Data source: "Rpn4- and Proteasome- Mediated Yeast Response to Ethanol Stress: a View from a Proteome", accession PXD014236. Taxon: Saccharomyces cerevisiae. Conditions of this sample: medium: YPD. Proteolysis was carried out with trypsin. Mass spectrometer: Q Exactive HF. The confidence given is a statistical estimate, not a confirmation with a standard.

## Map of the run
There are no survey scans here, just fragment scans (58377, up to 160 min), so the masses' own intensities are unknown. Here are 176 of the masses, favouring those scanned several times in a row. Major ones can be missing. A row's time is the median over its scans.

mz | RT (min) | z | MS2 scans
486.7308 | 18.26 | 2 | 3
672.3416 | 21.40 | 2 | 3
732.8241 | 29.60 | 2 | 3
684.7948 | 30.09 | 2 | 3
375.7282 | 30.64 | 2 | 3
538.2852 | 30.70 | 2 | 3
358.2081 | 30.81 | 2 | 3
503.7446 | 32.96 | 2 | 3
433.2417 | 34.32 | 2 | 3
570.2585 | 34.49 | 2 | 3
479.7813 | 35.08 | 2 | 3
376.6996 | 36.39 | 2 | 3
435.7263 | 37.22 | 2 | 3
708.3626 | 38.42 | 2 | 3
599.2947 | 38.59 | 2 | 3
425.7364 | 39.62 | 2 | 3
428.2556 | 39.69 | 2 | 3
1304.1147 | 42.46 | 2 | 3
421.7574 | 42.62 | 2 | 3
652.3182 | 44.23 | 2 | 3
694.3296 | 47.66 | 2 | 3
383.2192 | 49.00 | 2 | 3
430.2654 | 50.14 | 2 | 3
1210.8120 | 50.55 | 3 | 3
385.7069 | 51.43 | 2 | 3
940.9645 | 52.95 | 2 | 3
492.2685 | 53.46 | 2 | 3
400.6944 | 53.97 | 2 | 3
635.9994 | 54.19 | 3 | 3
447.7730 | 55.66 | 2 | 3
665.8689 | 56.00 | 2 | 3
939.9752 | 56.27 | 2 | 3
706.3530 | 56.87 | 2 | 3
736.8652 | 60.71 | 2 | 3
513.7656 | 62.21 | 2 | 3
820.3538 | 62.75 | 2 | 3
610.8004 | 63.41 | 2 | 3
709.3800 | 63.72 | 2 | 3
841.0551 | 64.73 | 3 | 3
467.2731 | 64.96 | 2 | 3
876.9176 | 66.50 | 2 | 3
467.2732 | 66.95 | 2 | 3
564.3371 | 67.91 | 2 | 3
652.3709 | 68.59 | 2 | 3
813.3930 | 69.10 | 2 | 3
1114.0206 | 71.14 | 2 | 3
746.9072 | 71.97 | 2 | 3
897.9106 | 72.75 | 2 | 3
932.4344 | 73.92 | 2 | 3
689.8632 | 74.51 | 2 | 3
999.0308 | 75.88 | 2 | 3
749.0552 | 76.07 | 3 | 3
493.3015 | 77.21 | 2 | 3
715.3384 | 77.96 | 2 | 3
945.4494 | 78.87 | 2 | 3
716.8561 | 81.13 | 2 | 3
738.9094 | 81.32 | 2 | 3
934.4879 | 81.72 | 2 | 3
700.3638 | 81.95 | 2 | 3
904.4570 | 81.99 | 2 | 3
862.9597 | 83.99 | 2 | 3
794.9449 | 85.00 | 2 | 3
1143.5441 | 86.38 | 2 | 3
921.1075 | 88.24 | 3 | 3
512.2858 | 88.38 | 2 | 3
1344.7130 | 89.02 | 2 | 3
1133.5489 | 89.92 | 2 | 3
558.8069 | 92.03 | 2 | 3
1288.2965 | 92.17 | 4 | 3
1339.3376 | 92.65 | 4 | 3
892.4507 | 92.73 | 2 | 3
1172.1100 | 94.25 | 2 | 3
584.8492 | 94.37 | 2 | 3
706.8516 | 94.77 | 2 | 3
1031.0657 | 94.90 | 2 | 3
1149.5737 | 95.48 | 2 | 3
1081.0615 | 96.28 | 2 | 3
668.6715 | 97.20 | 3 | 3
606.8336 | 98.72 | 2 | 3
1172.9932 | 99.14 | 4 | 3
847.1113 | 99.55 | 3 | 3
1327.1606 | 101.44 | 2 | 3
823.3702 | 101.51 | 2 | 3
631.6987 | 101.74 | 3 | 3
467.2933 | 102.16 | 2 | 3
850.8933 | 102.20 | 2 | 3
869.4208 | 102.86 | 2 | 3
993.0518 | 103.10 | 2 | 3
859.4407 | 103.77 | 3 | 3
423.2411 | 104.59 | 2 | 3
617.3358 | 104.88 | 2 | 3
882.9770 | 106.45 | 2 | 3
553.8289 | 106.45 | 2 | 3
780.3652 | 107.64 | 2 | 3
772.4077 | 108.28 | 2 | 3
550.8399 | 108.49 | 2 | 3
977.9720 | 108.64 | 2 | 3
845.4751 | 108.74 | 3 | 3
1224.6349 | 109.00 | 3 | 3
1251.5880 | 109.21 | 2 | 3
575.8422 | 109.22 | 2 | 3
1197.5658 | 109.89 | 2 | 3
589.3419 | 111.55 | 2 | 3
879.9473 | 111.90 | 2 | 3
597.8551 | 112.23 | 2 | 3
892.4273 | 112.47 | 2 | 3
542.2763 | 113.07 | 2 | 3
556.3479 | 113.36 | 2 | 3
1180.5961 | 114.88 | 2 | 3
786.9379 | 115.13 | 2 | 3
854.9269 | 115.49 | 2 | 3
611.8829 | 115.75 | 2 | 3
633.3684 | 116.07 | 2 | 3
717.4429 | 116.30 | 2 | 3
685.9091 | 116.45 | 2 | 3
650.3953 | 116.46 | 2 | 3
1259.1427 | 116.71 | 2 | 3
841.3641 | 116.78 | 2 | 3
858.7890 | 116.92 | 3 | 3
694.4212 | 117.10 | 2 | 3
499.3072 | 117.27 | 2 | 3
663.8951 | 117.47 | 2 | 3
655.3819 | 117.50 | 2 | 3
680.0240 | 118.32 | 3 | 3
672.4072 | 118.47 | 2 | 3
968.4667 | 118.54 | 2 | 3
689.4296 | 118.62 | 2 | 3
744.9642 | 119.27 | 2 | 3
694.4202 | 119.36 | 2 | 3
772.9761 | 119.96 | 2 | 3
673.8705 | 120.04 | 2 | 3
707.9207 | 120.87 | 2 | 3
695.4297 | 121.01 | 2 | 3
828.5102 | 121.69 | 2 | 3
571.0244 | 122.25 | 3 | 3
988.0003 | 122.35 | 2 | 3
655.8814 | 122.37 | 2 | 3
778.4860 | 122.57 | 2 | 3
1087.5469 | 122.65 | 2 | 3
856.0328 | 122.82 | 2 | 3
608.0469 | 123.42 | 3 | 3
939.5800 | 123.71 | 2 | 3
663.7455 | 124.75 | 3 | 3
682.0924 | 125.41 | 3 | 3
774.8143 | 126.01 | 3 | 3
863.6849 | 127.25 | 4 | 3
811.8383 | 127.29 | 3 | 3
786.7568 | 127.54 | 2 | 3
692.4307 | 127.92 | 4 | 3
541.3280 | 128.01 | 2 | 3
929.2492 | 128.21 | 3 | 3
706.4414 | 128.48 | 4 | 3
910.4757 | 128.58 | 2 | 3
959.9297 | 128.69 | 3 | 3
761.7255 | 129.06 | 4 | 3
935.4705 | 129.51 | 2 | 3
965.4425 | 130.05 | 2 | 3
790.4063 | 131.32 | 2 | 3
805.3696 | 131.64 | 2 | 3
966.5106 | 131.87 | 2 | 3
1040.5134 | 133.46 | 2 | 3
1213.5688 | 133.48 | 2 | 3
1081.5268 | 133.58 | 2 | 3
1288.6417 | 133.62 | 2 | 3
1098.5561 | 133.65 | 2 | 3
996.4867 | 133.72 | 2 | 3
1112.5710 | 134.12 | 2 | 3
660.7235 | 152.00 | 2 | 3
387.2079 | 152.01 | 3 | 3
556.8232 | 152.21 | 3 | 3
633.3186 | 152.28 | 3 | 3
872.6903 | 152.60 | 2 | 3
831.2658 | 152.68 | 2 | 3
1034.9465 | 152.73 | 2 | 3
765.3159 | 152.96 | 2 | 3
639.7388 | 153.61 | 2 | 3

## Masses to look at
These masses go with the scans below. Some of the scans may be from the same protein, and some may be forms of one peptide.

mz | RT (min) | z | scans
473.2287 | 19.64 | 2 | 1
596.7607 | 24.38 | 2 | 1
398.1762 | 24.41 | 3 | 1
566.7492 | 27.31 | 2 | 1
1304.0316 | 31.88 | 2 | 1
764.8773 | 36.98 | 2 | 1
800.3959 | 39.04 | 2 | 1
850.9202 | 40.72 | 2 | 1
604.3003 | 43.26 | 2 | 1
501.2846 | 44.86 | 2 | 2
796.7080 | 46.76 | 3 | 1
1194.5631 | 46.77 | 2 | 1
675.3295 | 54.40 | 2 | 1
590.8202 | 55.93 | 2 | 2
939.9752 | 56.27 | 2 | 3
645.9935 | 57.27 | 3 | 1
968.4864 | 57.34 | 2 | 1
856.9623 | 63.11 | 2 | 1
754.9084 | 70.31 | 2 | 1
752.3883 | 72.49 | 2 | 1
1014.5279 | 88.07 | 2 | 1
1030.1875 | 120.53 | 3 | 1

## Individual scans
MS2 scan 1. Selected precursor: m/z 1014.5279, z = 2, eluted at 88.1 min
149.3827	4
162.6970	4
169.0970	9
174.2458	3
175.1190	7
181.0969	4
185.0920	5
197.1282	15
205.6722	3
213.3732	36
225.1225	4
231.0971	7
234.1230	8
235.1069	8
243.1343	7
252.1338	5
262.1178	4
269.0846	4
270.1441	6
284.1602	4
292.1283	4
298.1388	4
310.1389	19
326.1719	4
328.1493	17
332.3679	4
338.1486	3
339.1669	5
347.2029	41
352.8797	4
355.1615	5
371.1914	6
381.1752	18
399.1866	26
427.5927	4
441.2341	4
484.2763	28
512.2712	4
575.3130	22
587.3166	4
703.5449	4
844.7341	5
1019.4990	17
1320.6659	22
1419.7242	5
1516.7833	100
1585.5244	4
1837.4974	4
Proposed sequence: APTEIPVSTISIEDLDATR 0.99
Protein: RNA-binding protein SRO9 (SRO9, P25567)
Labelled peaks: 175.1190 is y1; 347.2029 is y3; 575.3130 is y5; 1019.4990 is y9; 1320.6659 is y12; 1419.7242 is y13; 1516.7833 is y14; 169.0970 is b2; 270.1441 is b3; 399.1866 is b4; 512.2712 is b5; 252.1338 is b3-H2O; 381.1752 is b4-H2O; 371.1914 is a4; 484.2763 is a5; 197.1282 is internal-PV; 225.1225 is internal-EI-H2O; 231.0971 is internal-TE; 243.1343 is internal-EI; 284.1602 is internal-PVS; 310.1389 is internal-PTE-H2O; 328.1493 is internal-PTE; 441.2341 is internal-PTEI

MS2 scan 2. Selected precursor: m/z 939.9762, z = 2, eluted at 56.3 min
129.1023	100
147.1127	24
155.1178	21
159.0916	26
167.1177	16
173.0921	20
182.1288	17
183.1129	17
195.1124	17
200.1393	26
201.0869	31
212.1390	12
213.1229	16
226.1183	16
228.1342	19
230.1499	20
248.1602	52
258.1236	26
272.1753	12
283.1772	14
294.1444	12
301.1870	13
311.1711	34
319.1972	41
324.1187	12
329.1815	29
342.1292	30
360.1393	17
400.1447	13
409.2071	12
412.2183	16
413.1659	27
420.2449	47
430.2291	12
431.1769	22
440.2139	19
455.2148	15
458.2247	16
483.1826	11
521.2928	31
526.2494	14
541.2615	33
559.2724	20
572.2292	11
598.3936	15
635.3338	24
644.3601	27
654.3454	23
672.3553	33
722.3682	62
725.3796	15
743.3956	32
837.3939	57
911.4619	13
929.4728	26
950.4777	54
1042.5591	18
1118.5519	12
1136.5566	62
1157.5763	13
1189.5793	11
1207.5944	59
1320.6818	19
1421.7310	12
Proposed sequence: KAEETIAWLDSNTTATK 0.99
Protein: Heat shock protein SSA2 (SSA2, P10592)
Labelled peaks: 147.1127 is y1; 248.1602 is y2; 319.1972 is y3; 420.2449 is y4; 521.2928 is y5; 635.3338 is y6; 722.3682 is y7; 837.3939 is y8; 950.4777 is y9; 1136.5566 is y10; 1207.5944 is y11; 1320.6818 is y12; 1421.7310 is y13; 200.1393 is b2; 329.1815 is b3; 458.2247 is b4; 559.2724 is b5; 672.3553 is b6; 743.3956 is b7; 929.4728 is b8; 1042.5591 is b9; 1157.5763 is b10; 129.1023 is y1-H2O; 230.1499 is y2-H2O; 1118.5519 is y10-H2O; 1189.5793 is y11-H2O; 182.1288 is b2-H2O; 183.1129 is b2-NH3; 311.1711 is b3-H2O; 440.2139 is b4-H2O; 541.2615 is b5-H2O; 654.3454 is b6-H2O; 725.3796 is b7-H2O; 911.4619 is b8-H2O; 301.1870 is a3; 430.2291 is a4; 644.3601 is a6; 173.0921 is internal-TA; 201.0869 is internal-AE; 258.1236 is internal-AW; 342.1292 is internal-EET-H2O; 360.1393 is internal-EET; 431.1769 is internal-AEET; 159.0916 is imm(W)

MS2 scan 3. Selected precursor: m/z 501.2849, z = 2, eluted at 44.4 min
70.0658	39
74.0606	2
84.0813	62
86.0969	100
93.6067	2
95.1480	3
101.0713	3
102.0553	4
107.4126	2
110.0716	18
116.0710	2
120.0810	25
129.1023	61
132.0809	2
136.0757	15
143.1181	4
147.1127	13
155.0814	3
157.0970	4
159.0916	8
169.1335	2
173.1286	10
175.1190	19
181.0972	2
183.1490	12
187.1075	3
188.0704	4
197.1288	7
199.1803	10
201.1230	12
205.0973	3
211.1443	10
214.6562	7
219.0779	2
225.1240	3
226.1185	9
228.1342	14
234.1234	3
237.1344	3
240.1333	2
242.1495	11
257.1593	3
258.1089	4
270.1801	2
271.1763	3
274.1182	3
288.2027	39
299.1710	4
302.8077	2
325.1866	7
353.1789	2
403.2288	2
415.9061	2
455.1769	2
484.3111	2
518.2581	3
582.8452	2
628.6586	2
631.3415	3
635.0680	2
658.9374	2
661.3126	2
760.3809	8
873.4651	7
Proposed sequence: KLELDDLR 0.99
Protein: Golgin IMH1 (IMH1, Q06704)
Labelled peaks: 175.1190 is y1; 288.2027 is y2; 403.2288 is y3; 518.2581 is y4; 631.3415 is y5; 760.3809 is y6; 873.4651 is y7; 484.3111 is b4; 271.1763 is y2-NH3; 84.0813 is imm(K-NH3); 86.0969 is imm(L/I); 102.0553 is imm(E)

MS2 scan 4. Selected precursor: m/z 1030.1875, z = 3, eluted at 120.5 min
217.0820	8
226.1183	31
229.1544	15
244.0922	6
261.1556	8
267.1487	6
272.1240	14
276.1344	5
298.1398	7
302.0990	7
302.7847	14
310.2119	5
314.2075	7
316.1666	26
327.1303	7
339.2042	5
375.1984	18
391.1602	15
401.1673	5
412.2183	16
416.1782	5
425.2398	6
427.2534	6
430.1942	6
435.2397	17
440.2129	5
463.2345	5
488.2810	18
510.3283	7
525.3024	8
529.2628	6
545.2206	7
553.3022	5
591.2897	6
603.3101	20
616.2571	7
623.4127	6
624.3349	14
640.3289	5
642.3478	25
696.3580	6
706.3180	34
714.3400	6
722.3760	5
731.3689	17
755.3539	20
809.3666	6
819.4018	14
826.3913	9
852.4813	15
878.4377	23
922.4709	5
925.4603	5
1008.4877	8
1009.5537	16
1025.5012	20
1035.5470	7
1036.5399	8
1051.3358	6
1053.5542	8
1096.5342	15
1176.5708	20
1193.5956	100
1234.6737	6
Proposed sequence: ILAENTPISNIDDAVDTLPAFFQDLNNK 0.90
Protein: Golgin IMH1 (IMH1, Q06704)
Labelled peaks: 261.1556 is y2; 375.1984 is y3; 488.2810 is y4; 603.3101 is y5; 731.3689 is y6; 878.4377 is y7; 1025.5012 is y8; 1096.5342 is y9; 1193.5956 is y10; 427.2534 is b4; 642.3478 is b6; 852.4813 is b8; 1053.5542 is b10; 714.3400 is y6-NH3; 1008.4877 is y8-NH3; 1176.5708 is y10-NH3; 624.3349 is b6-H2O; 722.3760 is b7-NH3; 1035.5470 is b10-H2O; 1036.5399 is b10-NH3; 217.0820 is internal-DT; 244.0922 is internal-EN; 276.1344 is internal-FQ; 302.0990 is internal-DDA; 316.1666 is internal-PAF; 391.1602 is internal-FQD; 401.1673 is internal-DDAV; 412.2183 is internal-PISN; 416.1782 is internal-AENT; 430.1942 is internal-SNID; 463.2345 is internal-PAFF; 525.3024 is internal-PISNI; 591.2897 is internal-PAFFQ; 640.3289 is internal-PISNID; 706.3180 is internal-PAFFQD

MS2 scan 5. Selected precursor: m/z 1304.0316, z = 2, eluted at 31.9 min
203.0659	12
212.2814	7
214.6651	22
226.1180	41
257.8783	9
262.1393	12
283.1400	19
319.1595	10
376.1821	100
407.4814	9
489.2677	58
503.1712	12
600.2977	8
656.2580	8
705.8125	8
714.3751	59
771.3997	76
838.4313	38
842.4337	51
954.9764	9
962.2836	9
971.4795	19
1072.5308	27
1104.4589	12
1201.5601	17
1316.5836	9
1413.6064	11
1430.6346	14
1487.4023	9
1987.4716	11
Proposed sequence: SDENGDDNDSKNDETEAGPQLGGDK 0.99
Protein: Mitochondrial intermembrane space import and assembly protein 40 (MIA40, P36046)
Labelled peaks: 262.1393 is y2; 319.1595 is y3; 376.1821 is y4; 489.2677 is y5; 714.3751 is y7; 771.3997 is y8; 842.4337 is y9; 971.4795 is y10; 1072.5308 is y11; 1201.5601 is y12; 1316.5836 is y13; 1430.6346 is y14; 203.0659 is b2; 503.1712 is b5; 962.2836 is b9; 600.2977 is y6-NH3; 1413.6064 is y14-NH3; 226.1180 is internal-PQ; 283.1400 is internal-GPQ

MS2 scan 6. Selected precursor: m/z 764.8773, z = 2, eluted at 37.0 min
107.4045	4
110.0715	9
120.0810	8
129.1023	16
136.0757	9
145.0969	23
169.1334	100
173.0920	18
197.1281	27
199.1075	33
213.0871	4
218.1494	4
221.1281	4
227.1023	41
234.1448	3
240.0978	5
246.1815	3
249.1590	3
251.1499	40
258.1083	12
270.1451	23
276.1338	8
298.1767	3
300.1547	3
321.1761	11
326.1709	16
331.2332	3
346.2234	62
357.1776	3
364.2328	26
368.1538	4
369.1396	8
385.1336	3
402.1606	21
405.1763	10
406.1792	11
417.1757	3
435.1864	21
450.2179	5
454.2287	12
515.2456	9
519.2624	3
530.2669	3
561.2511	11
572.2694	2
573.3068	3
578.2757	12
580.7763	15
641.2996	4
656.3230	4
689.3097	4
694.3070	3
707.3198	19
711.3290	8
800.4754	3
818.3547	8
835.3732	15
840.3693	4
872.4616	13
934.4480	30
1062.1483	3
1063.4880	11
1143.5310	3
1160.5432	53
Proposed sequence: TAPVPEVQEQESSK 0.99
Protein: RNA-binding protein SRO9 (SRO9, P25567)
Labelled peaks: 234.1448 is y2; 321.1761 is y3; 450.2179 is y4; 578.2757 is y5; 707.3198 is y6; 835.3732 is y7; 934.4480 is y8; 1063.4880 is y9; 1160.5432 is y10; 580.7763 is y10++; 173.0920 is b2; 270.1451 is b3; 129.1023 is y1-H2O; 561.2511 is y5-NH3; 689.3097 is y6-H2O; 818.3547 is y7-NH3; 145.0969 is a2; 326.1709 is internal-VPE; 357.1776 is internal-EVQ; 454.2287 is internal-PEVQ; 711.3290 is internal-PEVQEQ

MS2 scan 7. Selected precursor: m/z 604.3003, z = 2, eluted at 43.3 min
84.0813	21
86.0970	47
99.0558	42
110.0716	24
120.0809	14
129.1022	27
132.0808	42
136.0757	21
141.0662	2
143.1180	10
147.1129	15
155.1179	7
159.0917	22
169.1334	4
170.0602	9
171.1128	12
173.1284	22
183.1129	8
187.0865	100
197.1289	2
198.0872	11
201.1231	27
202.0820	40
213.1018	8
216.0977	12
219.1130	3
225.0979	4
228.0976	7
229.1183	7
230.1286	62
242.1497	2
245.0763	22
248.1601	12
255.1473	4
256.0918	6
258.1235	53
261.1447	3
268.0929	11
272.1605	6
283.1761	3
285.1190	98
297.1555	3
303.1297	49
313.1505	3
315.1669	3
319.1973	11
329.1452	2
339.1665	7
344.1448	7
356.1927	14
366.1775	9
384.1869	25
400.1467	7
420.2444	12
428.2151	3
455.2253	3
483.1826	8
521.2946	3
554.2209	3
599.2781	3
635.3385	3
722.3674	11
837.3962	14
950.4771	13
Relative to scan 2, this peptide measures about 671.35 Da lighter. Recurring here: scan 2's y2, y3, y4, y5, y6, y7, y8 and y9. Shifted by that mass: scan 2's b8 to 258.1235 (b2 here).
Proposed sequence: AWLDSNTTATK 0.99
Protein: Heat shock protein SSA2 (SSA2, P10592)
Labelled peaks: 147.1129 is y1; 248.1601 is y2; 319.1973 is y3; 420.2444 is y4; 521.2946 is y5; 635.3385 is y6; 722.3674 is y7; 837.3962 is y8; 950.4771 is y9; 258.1235 is b2; 129.1022 is y1-H2O; 230.1286 is a2; 285.1190 is internal-SNT-H2O; 303.1297 is internal-SNT; 84.0813 is imm(K-NH3); 86.0970 is imm(L/I); 159.0917 is imm(W)

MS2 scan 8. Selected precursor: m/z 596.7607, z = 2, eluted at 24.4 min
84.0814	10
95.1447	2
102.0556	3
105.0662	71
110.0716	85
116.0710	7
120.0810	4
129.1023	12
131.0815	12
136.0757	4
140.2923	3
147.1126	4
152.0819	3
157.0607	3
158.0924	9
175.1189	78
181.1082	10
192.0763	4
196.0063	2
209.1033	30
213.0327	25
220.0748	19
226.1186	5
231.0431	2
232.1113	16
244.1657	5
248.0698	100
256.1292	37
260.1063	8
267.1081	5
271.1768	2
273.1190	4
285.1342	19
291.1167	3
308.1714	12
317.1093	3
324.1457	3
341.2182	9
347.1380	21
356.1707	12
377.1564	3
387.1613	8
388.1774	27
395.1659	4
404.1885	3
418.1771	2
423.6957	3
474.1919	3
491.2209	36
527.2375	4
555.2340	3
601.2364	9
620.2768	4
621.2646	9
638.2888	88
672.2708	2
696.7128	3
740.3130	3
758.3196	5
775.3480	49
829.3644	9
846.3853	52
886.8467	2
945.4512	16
Proposed sequence: SC[Carbamidomethyl]VAHFSNDR 0.99
Protein: Heat shock protein SSA2 (SSA2, P10592) (or a close relative)
Labelled peaks: 175.1189 is y1; 404.1885 is y3; 491.2209 is y4; 638.2888 is y5; 775.3480 is y6; 388.1774 is y6++; 846.3853 is y7; 423.6957 is y7++; 945.4512 is y8; 248.0698 is b2; 347.1380 is b3; 418.1771 is b4; 555.2340 is b5; 158.0924 is y1-NH3; 273.1190 is y2-NH3; 387.1613 is y3-NH3; 474.1919 is y4-NH3; 620.2768 is y5-H2O; 621.2646 is y5-NH3; 758.3196 is y6-NH3; 829.3644 is y7-NH3; 220.0748 is a2; 527.2375 is a5; 181.1082 is internal-AH-CO; 209.1033 is internal-AH; 232.1113 is internal-C[Carbamidomethyl]V-CO; 260.1063 is internal-C[Carbamidomethyl]V; 285.1342 is internal-HF; 308.1714 is internal-VAH; 317.1093 is internal-SND; 356.1707 is internal-AHF; 110.0716 is imm(H); 120.0810 is imm(F)

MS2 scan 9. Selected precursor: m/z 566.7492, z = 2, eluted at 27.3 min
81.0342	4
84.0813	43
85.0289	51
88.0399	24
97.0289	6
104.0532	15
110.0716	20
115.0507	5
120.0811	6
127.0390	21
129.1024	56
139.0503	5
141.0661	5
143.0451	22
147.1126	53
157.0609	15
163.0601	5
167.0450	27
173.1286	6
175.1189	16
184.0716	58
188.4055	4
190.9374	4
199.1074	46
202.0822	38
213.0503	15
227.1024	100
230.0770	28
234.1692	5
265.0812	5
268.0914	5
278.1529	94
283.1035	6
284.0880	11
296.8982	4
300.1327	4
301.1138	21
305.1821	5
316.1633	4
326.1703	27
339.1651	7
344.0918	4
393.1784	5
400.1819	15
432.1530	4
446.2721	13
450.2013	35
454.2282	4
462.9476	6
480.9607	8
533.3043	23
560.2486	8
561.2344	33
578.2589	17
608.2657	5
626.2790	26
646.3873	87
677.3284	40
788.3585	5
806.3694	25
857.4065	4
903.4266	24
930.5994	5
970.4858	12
Proposed sequence: NDPEVQGDMK 0.99
Protein: Heat shock protein SSA2 (SSA2, P10592)
Labelled peaks: 147.1126 is y1; 278.1529 is y2; 393.1784 is y3; 450.2013 is y4; 578.2589 is y5; 677.3284 is y6; 339.1651 is y6++; 806.3694 is y7; 903.4266 is y8; 230.0770 is b2; 129.1024 is y1-H2O; 560.2486 is y5-H2O; 561.2344 is y5-NH3; 788.3585 is y7-H2O; 213.0503 is b2-NH3; 202.0822 is a2; 301.1138 is internal-QGD; 326.1703 is internal-PEV; 400.1819 is internal-VQGD; 432.1530 is internal-QGDM; 454.2282 is internal-PEVQ; 626.2790 is internal-PEVQGD; 84.0813 is imm(K-NH3); 88.0399 is imm(D); 104.0532 is imm(M)

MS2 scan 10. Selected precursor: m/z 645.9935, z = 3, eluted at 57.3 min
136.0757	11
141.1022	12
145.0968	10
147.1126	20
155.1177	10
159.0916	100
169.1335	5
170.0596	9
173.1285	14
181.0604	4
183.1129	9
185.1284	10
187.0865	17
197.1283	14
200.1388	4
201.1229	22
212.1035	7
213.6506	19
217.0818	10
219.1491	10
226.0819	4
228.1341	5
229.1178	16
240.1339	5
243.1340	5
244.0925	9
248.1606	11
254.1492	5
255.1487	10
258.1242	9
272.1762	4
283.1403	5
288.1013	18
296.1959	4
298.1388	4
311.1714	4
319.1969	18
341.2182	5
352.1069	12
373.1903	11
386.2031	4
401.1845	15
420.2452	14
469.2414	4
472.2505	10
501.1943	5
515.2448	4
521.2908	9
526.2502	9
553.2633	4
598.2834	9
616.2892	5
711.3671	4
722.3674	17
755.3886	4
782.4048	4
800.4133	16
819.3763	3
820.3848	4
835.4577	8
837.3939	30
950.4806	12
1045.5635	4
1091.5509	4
Proposed sequence: [Carbamidomethyl]-KAEETIAWLDSNTTATK 0.45; alternatively KAE[Carbamidomethyl]ETIAWLDSNTTATK 0.20; alternatively KAEE[Carbamidomethyl]TIAWLDSNTTATK 0.05; alternatively something else 0.30
The doubt is over which residue is modified.
Protein: Heat shock protein SSA2 (SSA2, P10592), if the peptide is right
Labelled peaks (best match): 147.1126 is y1; 248.1606 is y2; 319.1969 is y3; 420.2452 is y4; 521.2908 is y5; 722.3674 is y7; 837.3939 is y8; 950.4806 is y9; 711.3671 is y13++; 386.2031 is b3; 515.2448 is b4; 258.1242 is b4++; 616.2892 is b5; 800.4133 is b7; 819.3763 is y8-H2O; 240.1339 is b2-NH3; 598.2834 is b5-H2O; 782.4048 is b7-H2O; 185.1284 is internal-IA; 201.1229 is internal-LD-CO; 229.1178 is internal-LD; 159.0916 is imm(W)

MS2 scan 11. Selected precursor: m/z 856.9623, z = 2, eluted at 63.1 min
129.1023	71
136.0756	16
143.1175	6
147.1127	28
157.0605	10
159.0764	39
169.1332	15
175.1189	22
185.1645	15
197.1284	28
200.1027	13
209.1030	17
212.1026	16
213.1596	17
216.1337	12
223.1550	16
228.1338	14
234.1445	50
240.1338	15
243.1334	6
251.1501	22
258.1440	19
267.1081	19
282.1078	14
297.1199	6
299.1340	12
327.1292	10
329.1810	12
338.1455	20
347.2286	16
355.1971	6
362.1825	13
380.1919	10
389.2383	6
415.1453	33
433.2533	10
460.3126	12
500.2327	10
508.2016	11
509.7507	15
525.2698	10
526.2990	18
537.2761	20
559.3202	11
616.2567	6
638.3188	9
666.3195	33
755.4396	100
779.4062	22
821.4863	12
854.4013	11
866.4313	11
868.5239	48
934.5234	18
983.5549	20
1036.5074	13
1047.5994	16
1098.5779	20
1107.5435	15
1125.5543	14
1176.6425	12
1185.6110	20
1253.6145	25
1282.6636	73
Proposed sequence: ASGIAHEISSTAQLLSK 0.99
Protein: Integral membrane protein SED5 (SED5, Q01590)
Labelled peaks: 147.1127 is y1; 234.1445 is y2; 347.2286 is y3; 460.3126 is y4; 934.5234 is y9; 1047.5994 is y10; 1176.6425 is y11; 159.0764 is b2; 329.1810 is b4; 537.2761 is b6; 666.3195 is b7; 779.4062 is b8; 866.4313 is b9; 1125.5543 is b12; 1253.6145 is b13; 129.1023 is y1-H2O; 216.1337 is y2-H2O; 1036.5074 is b11-H2O; 1107.5435 is b12-H2O; 240.1338 is internal-SGI-H2O; 258.1440 is internal-SGI; 338.1455 is internal-AHE; 362.1825 is internal-HEI-H2O; 380.1919 is internal-HEI

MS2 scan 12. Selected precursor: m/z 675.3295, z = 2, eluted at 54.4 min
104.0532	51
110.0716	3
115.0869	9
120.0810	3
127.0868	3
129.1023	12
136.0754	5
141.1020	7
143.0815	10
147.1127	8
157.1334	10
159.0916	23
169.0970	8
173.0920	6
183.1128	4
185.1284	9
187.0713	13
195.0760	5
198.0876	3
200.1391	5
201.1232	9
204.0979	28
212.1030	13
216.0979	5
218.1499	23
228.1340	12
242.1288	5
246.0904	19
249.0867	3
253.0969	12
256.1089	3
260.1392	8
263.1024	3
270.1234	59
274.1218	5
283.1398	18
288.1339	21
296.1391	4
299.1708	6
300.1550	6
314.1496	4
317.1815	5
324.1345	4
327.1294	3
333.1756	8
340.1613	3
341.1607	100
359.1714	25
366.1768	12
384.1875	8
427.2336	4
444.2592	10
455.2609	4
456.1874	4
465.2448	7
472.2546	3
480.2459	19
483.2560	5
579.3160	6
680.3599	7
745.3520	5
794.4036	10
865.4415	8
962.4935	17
Proposed sequence: AAMNPANTVFDAK 0.99
Protein: Heat shock protein SSA2 (SSA2, P10592)
Labelled peaks: 147.1127 is y1; 218.1499 is y2; 333.1756 is y3; 480.2459 is y4; 579.3160 is y5; 680.3599 is y6; 794.4036 is y7; 865.4415 is y8; 962.4935 is y9; 143.0815 is b2; 274.1218 is b3; 129.1023 is y1-H2O; 200.1391 is y2-H2O; 201.1232 is y2-NH3; 256.1089 is b3-H2O; 115.0869 is a2; 283.1398 is internal-NPA; 384.1875 is internal-PANT; 483.2560 is internal-PANTV; 104.0532 is imm(M); 120.0810 is imm(F)

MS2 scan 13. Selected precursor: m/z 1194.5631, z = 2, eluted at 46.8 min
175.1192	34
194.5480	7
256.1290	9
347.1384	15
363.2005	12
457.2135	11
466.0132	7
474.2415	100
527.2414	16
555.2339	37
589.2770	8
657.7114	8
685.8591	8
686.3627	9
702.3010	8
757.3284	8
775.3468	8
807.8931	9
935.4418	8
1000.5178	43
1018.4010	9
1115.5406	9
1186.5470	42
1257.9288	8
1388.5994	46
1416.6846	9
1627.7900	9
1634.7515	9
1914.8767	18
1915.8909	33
Relative to scan 8, this peptide measures about 1195.60 Da heavier. The peaks in common include scan 8's b3, b5 and y1.
Proposed sequence: SC[Carbamidomethyl]VAHFSNDRVDIIANDQGNR 0.99
Protein: Heat shock protein SSA2 (SSA2, P10592)
Labelled peaks: 175.1192 is y1; 474.2415 is y4; 1000.5178 is y9; 1115.5406 is y10; 685.8591 is y12++; 347.1384 is b3; 555.2339 is b5; 702.3010 is b6; 1018.4010 is b9; 1388.5994 is b12; 807.8931 is b14++; 1914.8767 is b17; 457.2135 is y4-NH3; 757.3284 is y7-NH3; 527.2414 is a5; 686.3627 is y12++ iso1; 1915.8909 is b17 iso1

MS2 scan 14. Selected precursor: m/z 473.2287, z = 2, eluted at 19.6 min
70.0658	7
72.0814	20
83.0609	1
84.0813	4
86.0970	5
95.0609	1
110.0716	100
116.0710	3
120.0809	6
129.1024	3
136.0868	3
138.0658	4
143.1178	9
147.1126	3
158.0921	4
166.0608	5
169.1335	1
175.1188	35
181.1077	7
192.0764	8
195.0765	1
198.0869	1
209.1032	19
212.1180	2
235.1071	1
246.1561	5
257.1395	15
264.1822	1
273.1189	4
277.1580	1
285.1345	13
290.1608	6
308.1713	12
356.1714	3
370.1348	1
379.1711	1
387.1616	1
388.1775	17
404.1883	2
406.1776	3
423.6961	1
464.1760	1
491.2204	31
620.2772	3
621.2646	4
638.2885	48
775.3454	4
Against scan 8, this peptide measures about 247.06 Da lighter. Shared peaks include that scan's y1, y3, y4, y5, y6, y6++ and y7++. Shifted by that mass: that scan's b5 to 308.1713 (b3 here).
Proposed sequence: VAHFSNDR 0.99
Protein: Heat shock protein SSA2 (SSA2, P10592) (or a close relative)
Labelled peaks: 175.1188 is y1; 404.1883 is y3; 491.2204 is y4; 638.2885 is y5; 775.3454 is y6; 388.1775 is y6++; 423.6961 is y7++; 308.1713 is b3; 158.0921 is y1-NH3; 273.1189 is y2-NH3; 387.1616 is y3-NH3; 620.2772 is y5-H2O; 621.2646 is y5-NH3; 379.1711 is y6-H2O++; 290.1608 is b3-H2O; 143.1178 is a2; 181.1077 is internal-AH-CO; 209.1032 is internal-AH; 235.1071 is internal-FS; 257.1395 is internal-HF-CO; 285.1345 is internal-HF; 356.1714 is internal-AHF; 464.1760 is internal-FSND; 72.0814 is imm(V); 110.0716 is imm(H); 120.0809 is imm(F)

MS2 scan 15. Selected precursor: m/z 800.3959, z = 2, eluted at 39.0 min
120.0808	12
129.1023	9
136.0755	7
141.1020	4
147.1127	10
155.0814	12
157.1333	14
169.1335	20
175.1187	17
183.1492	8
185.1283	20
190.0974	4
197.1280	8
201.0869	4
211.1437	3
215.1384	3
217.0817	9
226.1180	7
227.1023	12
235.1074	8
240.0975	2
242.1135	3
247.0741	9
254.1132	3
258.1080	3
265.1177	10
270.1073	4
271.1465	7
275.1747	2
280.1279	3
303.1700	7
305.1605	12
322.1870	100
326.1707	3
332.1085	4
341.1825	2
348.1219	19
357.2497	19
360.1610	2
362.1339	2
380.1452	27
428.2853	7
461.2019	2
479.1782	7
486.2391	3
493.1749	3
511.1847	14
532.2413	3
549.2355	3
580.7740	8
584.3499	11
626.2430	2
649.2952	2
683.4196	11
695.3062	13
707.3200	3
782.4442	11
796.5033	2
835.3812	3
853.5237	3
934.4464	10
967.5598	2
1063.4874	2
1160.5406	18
Compared with scan 6, this peptide measures about 71.04 Da heavier. Recurring here: that scan's y6, y7, y8, y9, y10 and y10++. Moved by the same mass: that scan's b3 to 341.1825 (b4 here).
Proposed sequence: ATAPVPEVQEQESSK 0.90
Protein: RNA-binding protein SRO9 (SRO9, P25567)
Labelled peaks: 147.1127 is y1; 707.3200 is y6; 835.3812 is y7; 934.4464 is y8; 1063.4874 is y9; 1160.5406 is y10; 580.7740 is y10++; 341.1825 is b4; 129.1023 is y1-H2O; 155.0814 is b2-H2O; 226.1180 is b3-H2O

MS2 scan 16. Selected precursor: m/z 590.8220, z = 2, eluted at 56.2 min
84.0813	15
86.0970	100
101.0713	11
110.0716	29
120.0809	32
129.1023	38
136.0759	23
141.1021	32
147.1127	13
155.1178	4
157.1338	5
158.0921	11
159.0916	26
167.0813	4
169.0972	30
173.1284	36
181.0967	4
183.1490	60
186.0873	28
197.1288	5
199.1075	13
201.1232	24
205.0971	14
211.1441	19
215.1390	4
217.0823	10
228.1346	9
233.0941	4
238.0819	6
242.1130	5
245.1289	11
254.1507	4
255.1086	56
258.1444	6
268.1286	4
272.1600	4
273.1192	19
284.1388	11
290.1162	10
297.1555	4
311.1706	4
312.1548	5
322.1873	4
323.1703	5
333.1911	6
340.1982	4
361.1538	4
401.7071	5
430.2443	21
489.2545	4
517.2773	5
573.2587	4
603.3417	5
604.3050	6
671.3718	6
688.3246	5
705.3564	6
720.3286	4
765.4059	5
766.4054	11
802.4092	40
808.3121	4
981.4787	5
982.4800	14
Proposed sequence: PAPLPTSSPWK 0.99
Protein: RNA-binding protein SRO9 (SRO9, P25567)
Labelled peaks: 147.1127 is y1; 333.1911 is y2; 430.2443 is y3; 517.2773 is y4; 604.3050 is y5; 705.3564 is y6; 802.4092 is y7; 401.7071 is y7++; 169.0972 is b2; 129.1023 is y1-H2O; 688.3246 is y6-NH3; 141.1021 is a2; 84.0813 is imm(K-NH3); 86.0970 is imm(L/I); 159.0916 is imm(W)

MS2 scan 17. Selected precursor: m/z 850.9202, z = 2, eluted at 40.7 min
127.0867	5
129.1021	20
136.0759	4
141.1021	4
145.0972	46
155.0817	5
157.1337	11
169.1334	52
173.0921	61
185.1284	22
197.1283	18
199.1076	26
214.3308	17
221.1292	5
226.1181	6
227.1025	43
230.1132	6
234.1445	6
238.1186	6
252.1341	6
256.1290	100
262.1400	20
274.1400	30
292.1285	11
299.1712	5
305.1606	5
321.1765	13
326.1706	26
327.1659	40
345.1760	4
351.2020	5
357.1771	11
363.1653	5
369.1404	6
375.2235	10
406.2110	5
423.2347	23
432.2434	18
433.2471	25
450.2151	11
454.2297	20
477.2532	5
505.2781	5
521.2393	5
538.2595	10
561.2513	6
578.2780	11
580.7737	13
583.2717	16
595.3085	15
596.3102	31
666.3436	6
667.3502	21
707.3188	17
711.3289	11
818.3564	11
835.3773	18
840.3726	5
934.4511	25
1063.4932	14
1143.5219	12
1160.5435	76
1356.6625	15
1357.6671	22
Against scan 15, this peptide measures about 101.05 Da heavier. Recurring here: that scan's y6, y7, y8, y9, y10 and y10++.
Proposed sequence: TATAPVPEVQEQESSK 0.99
Protein: RNA-binding protein SRO9 (SRO9, P25567)
Labelled peaks: 234.1445 is y2; 321.1765 is y3; 450.2151 is y4; 578.2780 is y5; 707.3188 is y6; 835.3773 is y7; 934.4511 is y8; 1063.4932 is y9; 1160.5435 is y10; 580.7737 is y10++; 1356.6625 is y12; 173.0921 is b2; 274.1400 is b3; 345.1760 is b4; 129.1021 is y1-H2O; 561.2513 is y5-NH3; 818.3564 is y7-NH3; 1143.5219 is y10-NH3; 155.0817 is b2-H2O; 256.1290 is b3-H2O; 327.1659 is b4-H2O; 145.0972 is a2; 169.1334 is internal-PV-CO; 197.1283 is internal-PV; 199.1076 is internal-PE-CO; 227.1025 is internal-PE; 326.1706 is internal-VPE; 357.1771 is internal-EVQ; 454.2297 is internal-PEVQ; 583.2717 is internal-PEVQE; 711.3289 is internal-PEVQEQ; 1357.6671 is y12 iso1

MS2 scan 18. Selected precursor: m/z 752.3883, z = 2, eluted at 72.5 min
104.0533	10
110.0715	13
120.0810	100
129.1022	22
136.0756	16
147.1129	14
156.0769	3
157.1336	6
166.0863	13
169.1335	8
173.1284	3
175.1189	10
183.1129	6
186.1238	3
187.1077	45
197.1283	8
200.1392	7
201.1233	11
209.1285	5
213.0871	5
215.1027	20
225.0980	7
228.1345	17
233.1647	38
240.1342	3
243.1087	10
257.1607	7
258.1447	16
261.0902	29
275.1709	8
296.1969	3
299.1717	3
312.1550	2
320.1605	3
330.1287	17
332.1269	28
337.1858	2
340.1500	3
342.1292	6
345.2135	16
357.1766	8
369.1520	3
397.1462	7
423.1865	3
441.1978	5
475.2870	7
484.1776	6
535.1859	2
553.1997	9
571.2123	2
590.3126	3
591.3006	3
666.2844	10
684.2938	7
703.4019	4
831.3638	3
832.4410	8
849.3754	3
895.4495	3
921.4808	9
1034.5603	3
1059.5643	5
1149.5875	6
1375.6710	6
Proposed sequence: MEALNIELDTVQK 0.99
Protein: Golgin IMH1 (IMH1, Q06704)
Labelled peaks: 147.1129 is y1; 275.1709 is y2; 475.2870 is y4; 590.3126 is y5; 703.4019 is y6; 832.4410 is y7; 1059.5643 is y9; 261.0902 is b2; 332.1269 is b3; 129.1022 is y1-H2O; 257.1607 is y2-H2O; 258.1447 is y2-NH3; 104.0533 is imm(M)

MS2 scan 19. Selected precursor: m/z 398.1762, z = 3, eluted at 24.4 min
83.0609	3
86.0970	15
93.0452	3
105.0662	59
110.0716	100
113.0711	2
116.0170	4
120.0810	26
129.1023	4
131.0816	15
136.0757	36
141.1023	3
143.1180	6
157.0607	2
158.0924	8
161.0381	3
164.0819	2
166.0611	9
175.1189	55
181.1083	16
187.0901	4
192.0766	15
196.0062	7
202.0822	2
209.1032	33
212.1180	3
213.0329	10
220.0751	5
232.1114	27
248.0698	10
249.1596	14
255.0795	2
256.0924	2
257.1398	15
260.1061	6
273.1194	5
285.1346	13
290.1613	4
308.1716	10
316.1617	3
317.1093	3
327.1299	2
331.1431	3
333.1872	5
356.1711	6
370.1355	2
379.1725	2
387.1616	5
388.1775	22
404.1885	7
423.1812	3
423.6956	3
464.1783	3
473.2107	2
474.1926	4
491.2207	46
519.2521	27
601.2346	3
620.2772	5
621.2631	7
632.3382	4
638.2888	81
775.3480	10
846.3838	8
Same neutral mass as scan 8, at another charge and at about the same time. The peaks in common include that scan's y1, y3, y4, y5, y6, y6++, y7 and y7++.
Proposed sequence: SC[Carbamidomethyl]VAHFSNDR 0.99
Protein: Heat shock protein SSA2 (SSA2, P10592) (or a close relative)
Labelled peaks: 175.1189 is y1; 404.1885 is y3; 491.2207 is y4; 638.2888 is y5; 775.3480 is y6; 388.1775 is y6++; 846.3838 is y7; 423.6956 is y7++; 248.0698 is b2; 158.0924 is y1-NH3; 273.1194 is y2-NH3; 387.1616 is y3-NH3; 473.2107 is y4-H2O; 474.1926 is y4-NH3; 620.2772 is y5-H2O; 621.2631 is y5-NH3; 379.1725 is y6-H2O++; 220.0751 is a2; 181.1083 is internal-AH-CO; 202.0822 is internal-SN; 209.1032 is internal-AH; 232.1114 is internal-C[Carbamidomethyl]V-CO; 257.1398 is internal-HF-CO; 260.1061 is internal-C[Carbamidomethyl]V; 285.1346 is internal-HF; 308.1716 is internal-VAH; 317.1093 is internal-SND; 331.1431 is internal-C[Carbamidomethyl]VA; 356.1711 is internal-AHF; 464.1783 is internal-FSND; 110.0716 is imm(H); 120.0810 is imm(F)

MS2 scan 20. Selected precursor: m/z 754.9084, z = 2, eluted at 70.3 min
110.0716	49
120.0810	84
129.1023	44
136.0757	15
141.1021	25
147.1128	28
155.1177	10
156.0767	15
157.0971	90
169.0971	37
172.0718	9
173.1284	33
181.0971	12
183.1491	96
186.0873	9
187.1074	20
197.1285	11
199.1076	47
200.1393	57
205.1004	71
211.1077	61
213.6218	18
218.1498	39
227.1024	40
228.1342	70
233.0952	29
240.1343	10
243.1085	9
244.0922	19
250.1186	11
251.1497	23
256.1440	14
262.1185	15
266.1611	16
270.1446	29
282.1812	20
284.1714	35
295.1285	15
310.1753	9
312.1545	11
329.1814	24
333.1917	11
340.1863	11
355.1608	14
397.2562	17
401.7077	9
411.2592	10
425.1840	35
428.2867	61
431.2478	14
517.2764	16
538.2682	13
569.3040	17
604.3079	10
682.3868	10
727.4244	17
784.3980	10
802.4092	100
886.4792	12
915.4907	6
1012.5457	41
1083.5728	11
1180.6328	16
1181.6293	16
Relative to scan 16, this peptide measures about 328.17 Da heavier. Recurring here: scan 16's y1, y2, y4, y5, y7 and y7++.
Proposed sequence: NLTPAPLPTSSPWK 0.99
Protein: RNA-binding protein SRO9 (SRO9, P25567)
Labelled peaks: 147.1128 is y1; 333.1917 is y2; 517.2764 is y4; 604.3079 is y5; 802.4092 is y7; 401.7077 is y7++; 915.4907 is y8; 1012.5457 is y9; 1083.5728 is y10; 1180.6328 is y11; 228.1342 is b2; 329.1814 is b3; 129.1023 is y1-H2O; 784.3980 is y7-H2O; 211.1077 is b2-NH3; 312.1545 is b3-NH3; 200.1393 is a2; 270.1446 is internal-TPA; 282.1812 is internal-APL; 1181.6293 is y11 iso1

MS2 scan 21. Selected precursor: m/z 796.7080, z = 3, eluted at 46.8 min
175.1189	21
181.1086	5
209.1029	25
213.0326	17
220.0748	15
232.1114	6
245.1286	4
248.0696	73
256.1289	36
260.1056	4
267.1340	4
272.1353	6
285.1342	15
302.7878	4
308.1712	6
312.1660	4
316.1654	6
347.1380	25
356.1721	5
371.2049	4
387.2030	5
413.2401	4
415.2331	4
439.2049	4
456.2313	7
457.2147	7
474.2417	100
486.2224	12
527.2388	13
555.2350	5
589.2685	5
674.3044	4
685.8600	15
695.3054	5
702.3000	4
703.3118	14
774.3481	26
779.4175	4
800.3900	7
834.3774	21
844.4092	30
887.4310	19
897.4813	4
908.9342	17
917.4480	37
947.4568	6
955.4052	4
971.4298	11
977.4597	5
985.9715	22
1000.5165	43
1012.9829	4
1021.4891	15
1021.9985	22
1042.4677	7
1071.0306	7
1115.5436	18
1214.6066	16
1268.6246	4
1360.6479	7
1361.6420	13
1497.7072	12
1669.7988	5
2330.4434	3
The same neutral mass as scan 13, in a different charge state and at about the same time. The peaks in common include that scan's b3, b5, b6, y1, y4, y9, y10 and y12++.
Proposed sequence: SC[Carbamidomethyl]VAHFSNDRVDIIANDQGNR 0.99
Protein: Heat shock protein SSA2 (SSA2, P10592)
Labelled peaks: 175.1189 is y1; 474.2417 is y4; 589.2685 is y5; 703.3118 is y6; 774.3481 is y7; 887.4310 is y8; 1000.5165 is y9; 1115.5436 is y10; 1214.6066 is y11; 685.8600 is y12++; 800.3900 is y14++; 917.4480 is y16++; 985.9715 is y17++; 1021.4891 is y18++; 1071.0306 is y19++; 248.0696 is b2; 347.1380 is b3; 555.2350 is b5; 702.3000 is b6; 272.1353 is y2-NH3; 456.2313 is y4-H2O; 457.2147 is y4-NH3; 1669.7988 is y15-NH3; 908.9342 is y16-NH3++; 977.4597 is y17-NH3++; 220.0748 is a2; 527.2388 is a5; 674.3044 is a6; 181.1086 is internal-AH-CO; 209.1029 is internal-AH; 232.1114 is internal-C[Carbamidomethyl]V-CO; 260.1056 is internal-C[Carbamidomethyl]V; 285.1342 is internal-HF; 308.1712 is internal-VAH; 356.1721 is internal-AHF; 371.2049 is internal-DRV; 413.2401 is internal-DIIA; 1021.9985 is y18++ iso1

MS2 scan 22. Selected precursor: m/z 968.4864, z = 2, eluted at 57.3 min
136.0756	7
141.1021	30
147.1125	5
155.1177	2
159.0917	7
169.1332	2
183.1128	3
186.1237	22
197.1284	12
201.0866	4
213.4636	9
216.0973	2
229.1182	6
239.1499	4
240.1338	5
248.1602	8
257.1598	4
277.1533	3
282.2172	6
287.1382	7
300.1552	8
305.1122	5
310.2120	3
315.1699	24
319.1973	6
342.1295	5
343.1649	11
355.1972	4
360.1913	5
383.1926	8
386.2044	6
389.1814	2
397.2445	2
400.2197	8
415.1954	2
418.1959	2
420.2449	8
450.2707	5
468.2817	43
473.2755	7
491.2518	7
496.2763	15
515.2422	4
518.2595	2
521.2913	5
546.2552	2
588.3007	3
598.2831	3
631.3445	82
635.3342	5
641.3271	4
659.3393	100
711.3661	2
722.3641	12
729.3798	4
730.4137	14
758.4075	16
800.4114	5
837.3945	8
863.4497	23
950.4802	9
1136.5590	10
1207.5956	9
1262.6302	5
Against scan 2, the neutral mass is about 57.02 Da heavier. The peaks in common include scan 2's y4, y5, y6, y7, y8, y9, y10 and y11. Moved by the same mass: scan 2's b2 to 257.1598, b3 to 386.2044, b4 to 515.2422, b6 to 729.3798, b7 to 800.4114.
Proposed sequence: [Carbamidomethyl]-KAEETIAWLDSNTTATK 0.80; alternatively K[Carbamidomethyl]AEETIAWLDSNTTATK 0.05
The doubt is over which residue is modified.
Protein: Heat shock protein SSA2 (SSA2, P10592)
Labelled peaks (best match): 147.1125 is y1; 248.1602 is y2; 319.1973 is y3; 420.2449 is y4; 521.2913 is y5; 635.3342 is y6; 722.3641 is y7; 837.3945 is y8; 950.4802 is y9; 1136.5590 is y10; 1207.5956 is y11; 711.3661 is y13++; 186.1237 is b1; 257.1598 is b2; 386.2044 is b3; 515.2422 is b4; 729.3798 is b6; 800.4114 is b7; 239.1499 is b2-H2O; 240.1338 is b2-NH3; 598.2831 is b5-H2O; 415.1954 is internal-WLD; 159.0917 is imm(W)

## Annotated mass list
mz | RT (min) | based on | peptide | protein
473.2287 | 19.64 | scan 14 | VAHFSNDR | SSA2 (or a close relative)
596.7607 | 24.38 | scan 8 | SC[Carbamidomethyl]VAHFSNDR | SSA2 (or a close relative)
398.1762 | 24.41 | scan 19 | SC[Carbamidomethyl]VAHFSNDR | SSA2 (or a close relative)
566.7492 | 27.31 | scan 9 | NDPEVQGDMK | SSA2
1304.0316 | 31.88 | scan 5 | SDENGDDNDSKNDETEAGPQLGGDK | MIA40
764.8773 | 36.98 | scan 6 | TAPVPEVQEQESSK | SRO9
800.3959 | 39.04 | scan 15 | ATAPVPEVQEQESSK | SRO9
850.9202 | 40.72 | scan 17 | TATAPVPEVQEQESSK | SRO9
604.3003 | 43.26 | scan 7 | AWLDSNTTATK | SSA2
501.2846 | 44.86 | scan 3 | KLELDDLR | IMH1
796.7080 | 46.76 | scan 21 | SC[Carbamidomethyl]VAHFSNDRVDIIANDQGNR | SSA2
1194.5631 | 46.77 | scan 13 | SC[Carbamidomethyl]VAHFSNDRVDIIANDQGNR | SSA2
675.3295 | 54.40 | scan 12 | AAMNPANTVFDAK | SSA2
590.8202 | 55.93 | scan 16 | PAPLPTSSPWK | SRO9
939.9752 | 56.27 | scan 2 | KAEETIAWLDSNTTATK | SSA2
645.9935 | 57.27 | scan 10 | [Carbamidomethyl]-KAEETIAWLDSNTTATK (only a guess) | SSA2, if the peptide is right
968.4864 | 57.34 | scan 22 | [Carbamidomethyl]-KAEETIAWLDSNTTATK (site uncertain) | SSA2
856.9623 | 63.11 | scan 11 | ASGIAHEISSTAQLLSK | SED5
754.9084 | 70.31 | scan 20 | NLTPAPLPTSSPWK | SRO9
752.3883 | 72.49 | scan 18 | MEALNIELDTVQK | IMH1
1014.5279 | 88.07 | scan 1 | APTEIPVSTISIEDLDATR | SRO9
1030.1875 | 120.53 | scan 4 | ILAENTPISNIDDAVDTLPAFFQDLNNK | IMH1

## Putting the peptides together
- Scans 1, 6, 15, 16, 17 and 20: 6 peptides of RNA-binding protein SRO9 (SRO9, P25567). These scans cover residues 10-25, 30-43 and 45-63 of its 434 residues.
- Scans 2, 7, 8, 9, 12, 13, 14, 19, 21 and 22: 7 peptides of Heat shock protein SSA2 (SSA2, P10592). These scans cover residues 14-34, 57-69, 77-86 and 568-584 of its 639 residues. 2 of the peptides could also come from a close relative. Scan 10 may belong here too.
- Scans 3, 4 and 18: 3 peptides of Golgin IMH1 (IMH1, Q06704). These scans cover residues 81-108, 160-172 and 428-435 of its 911 residues.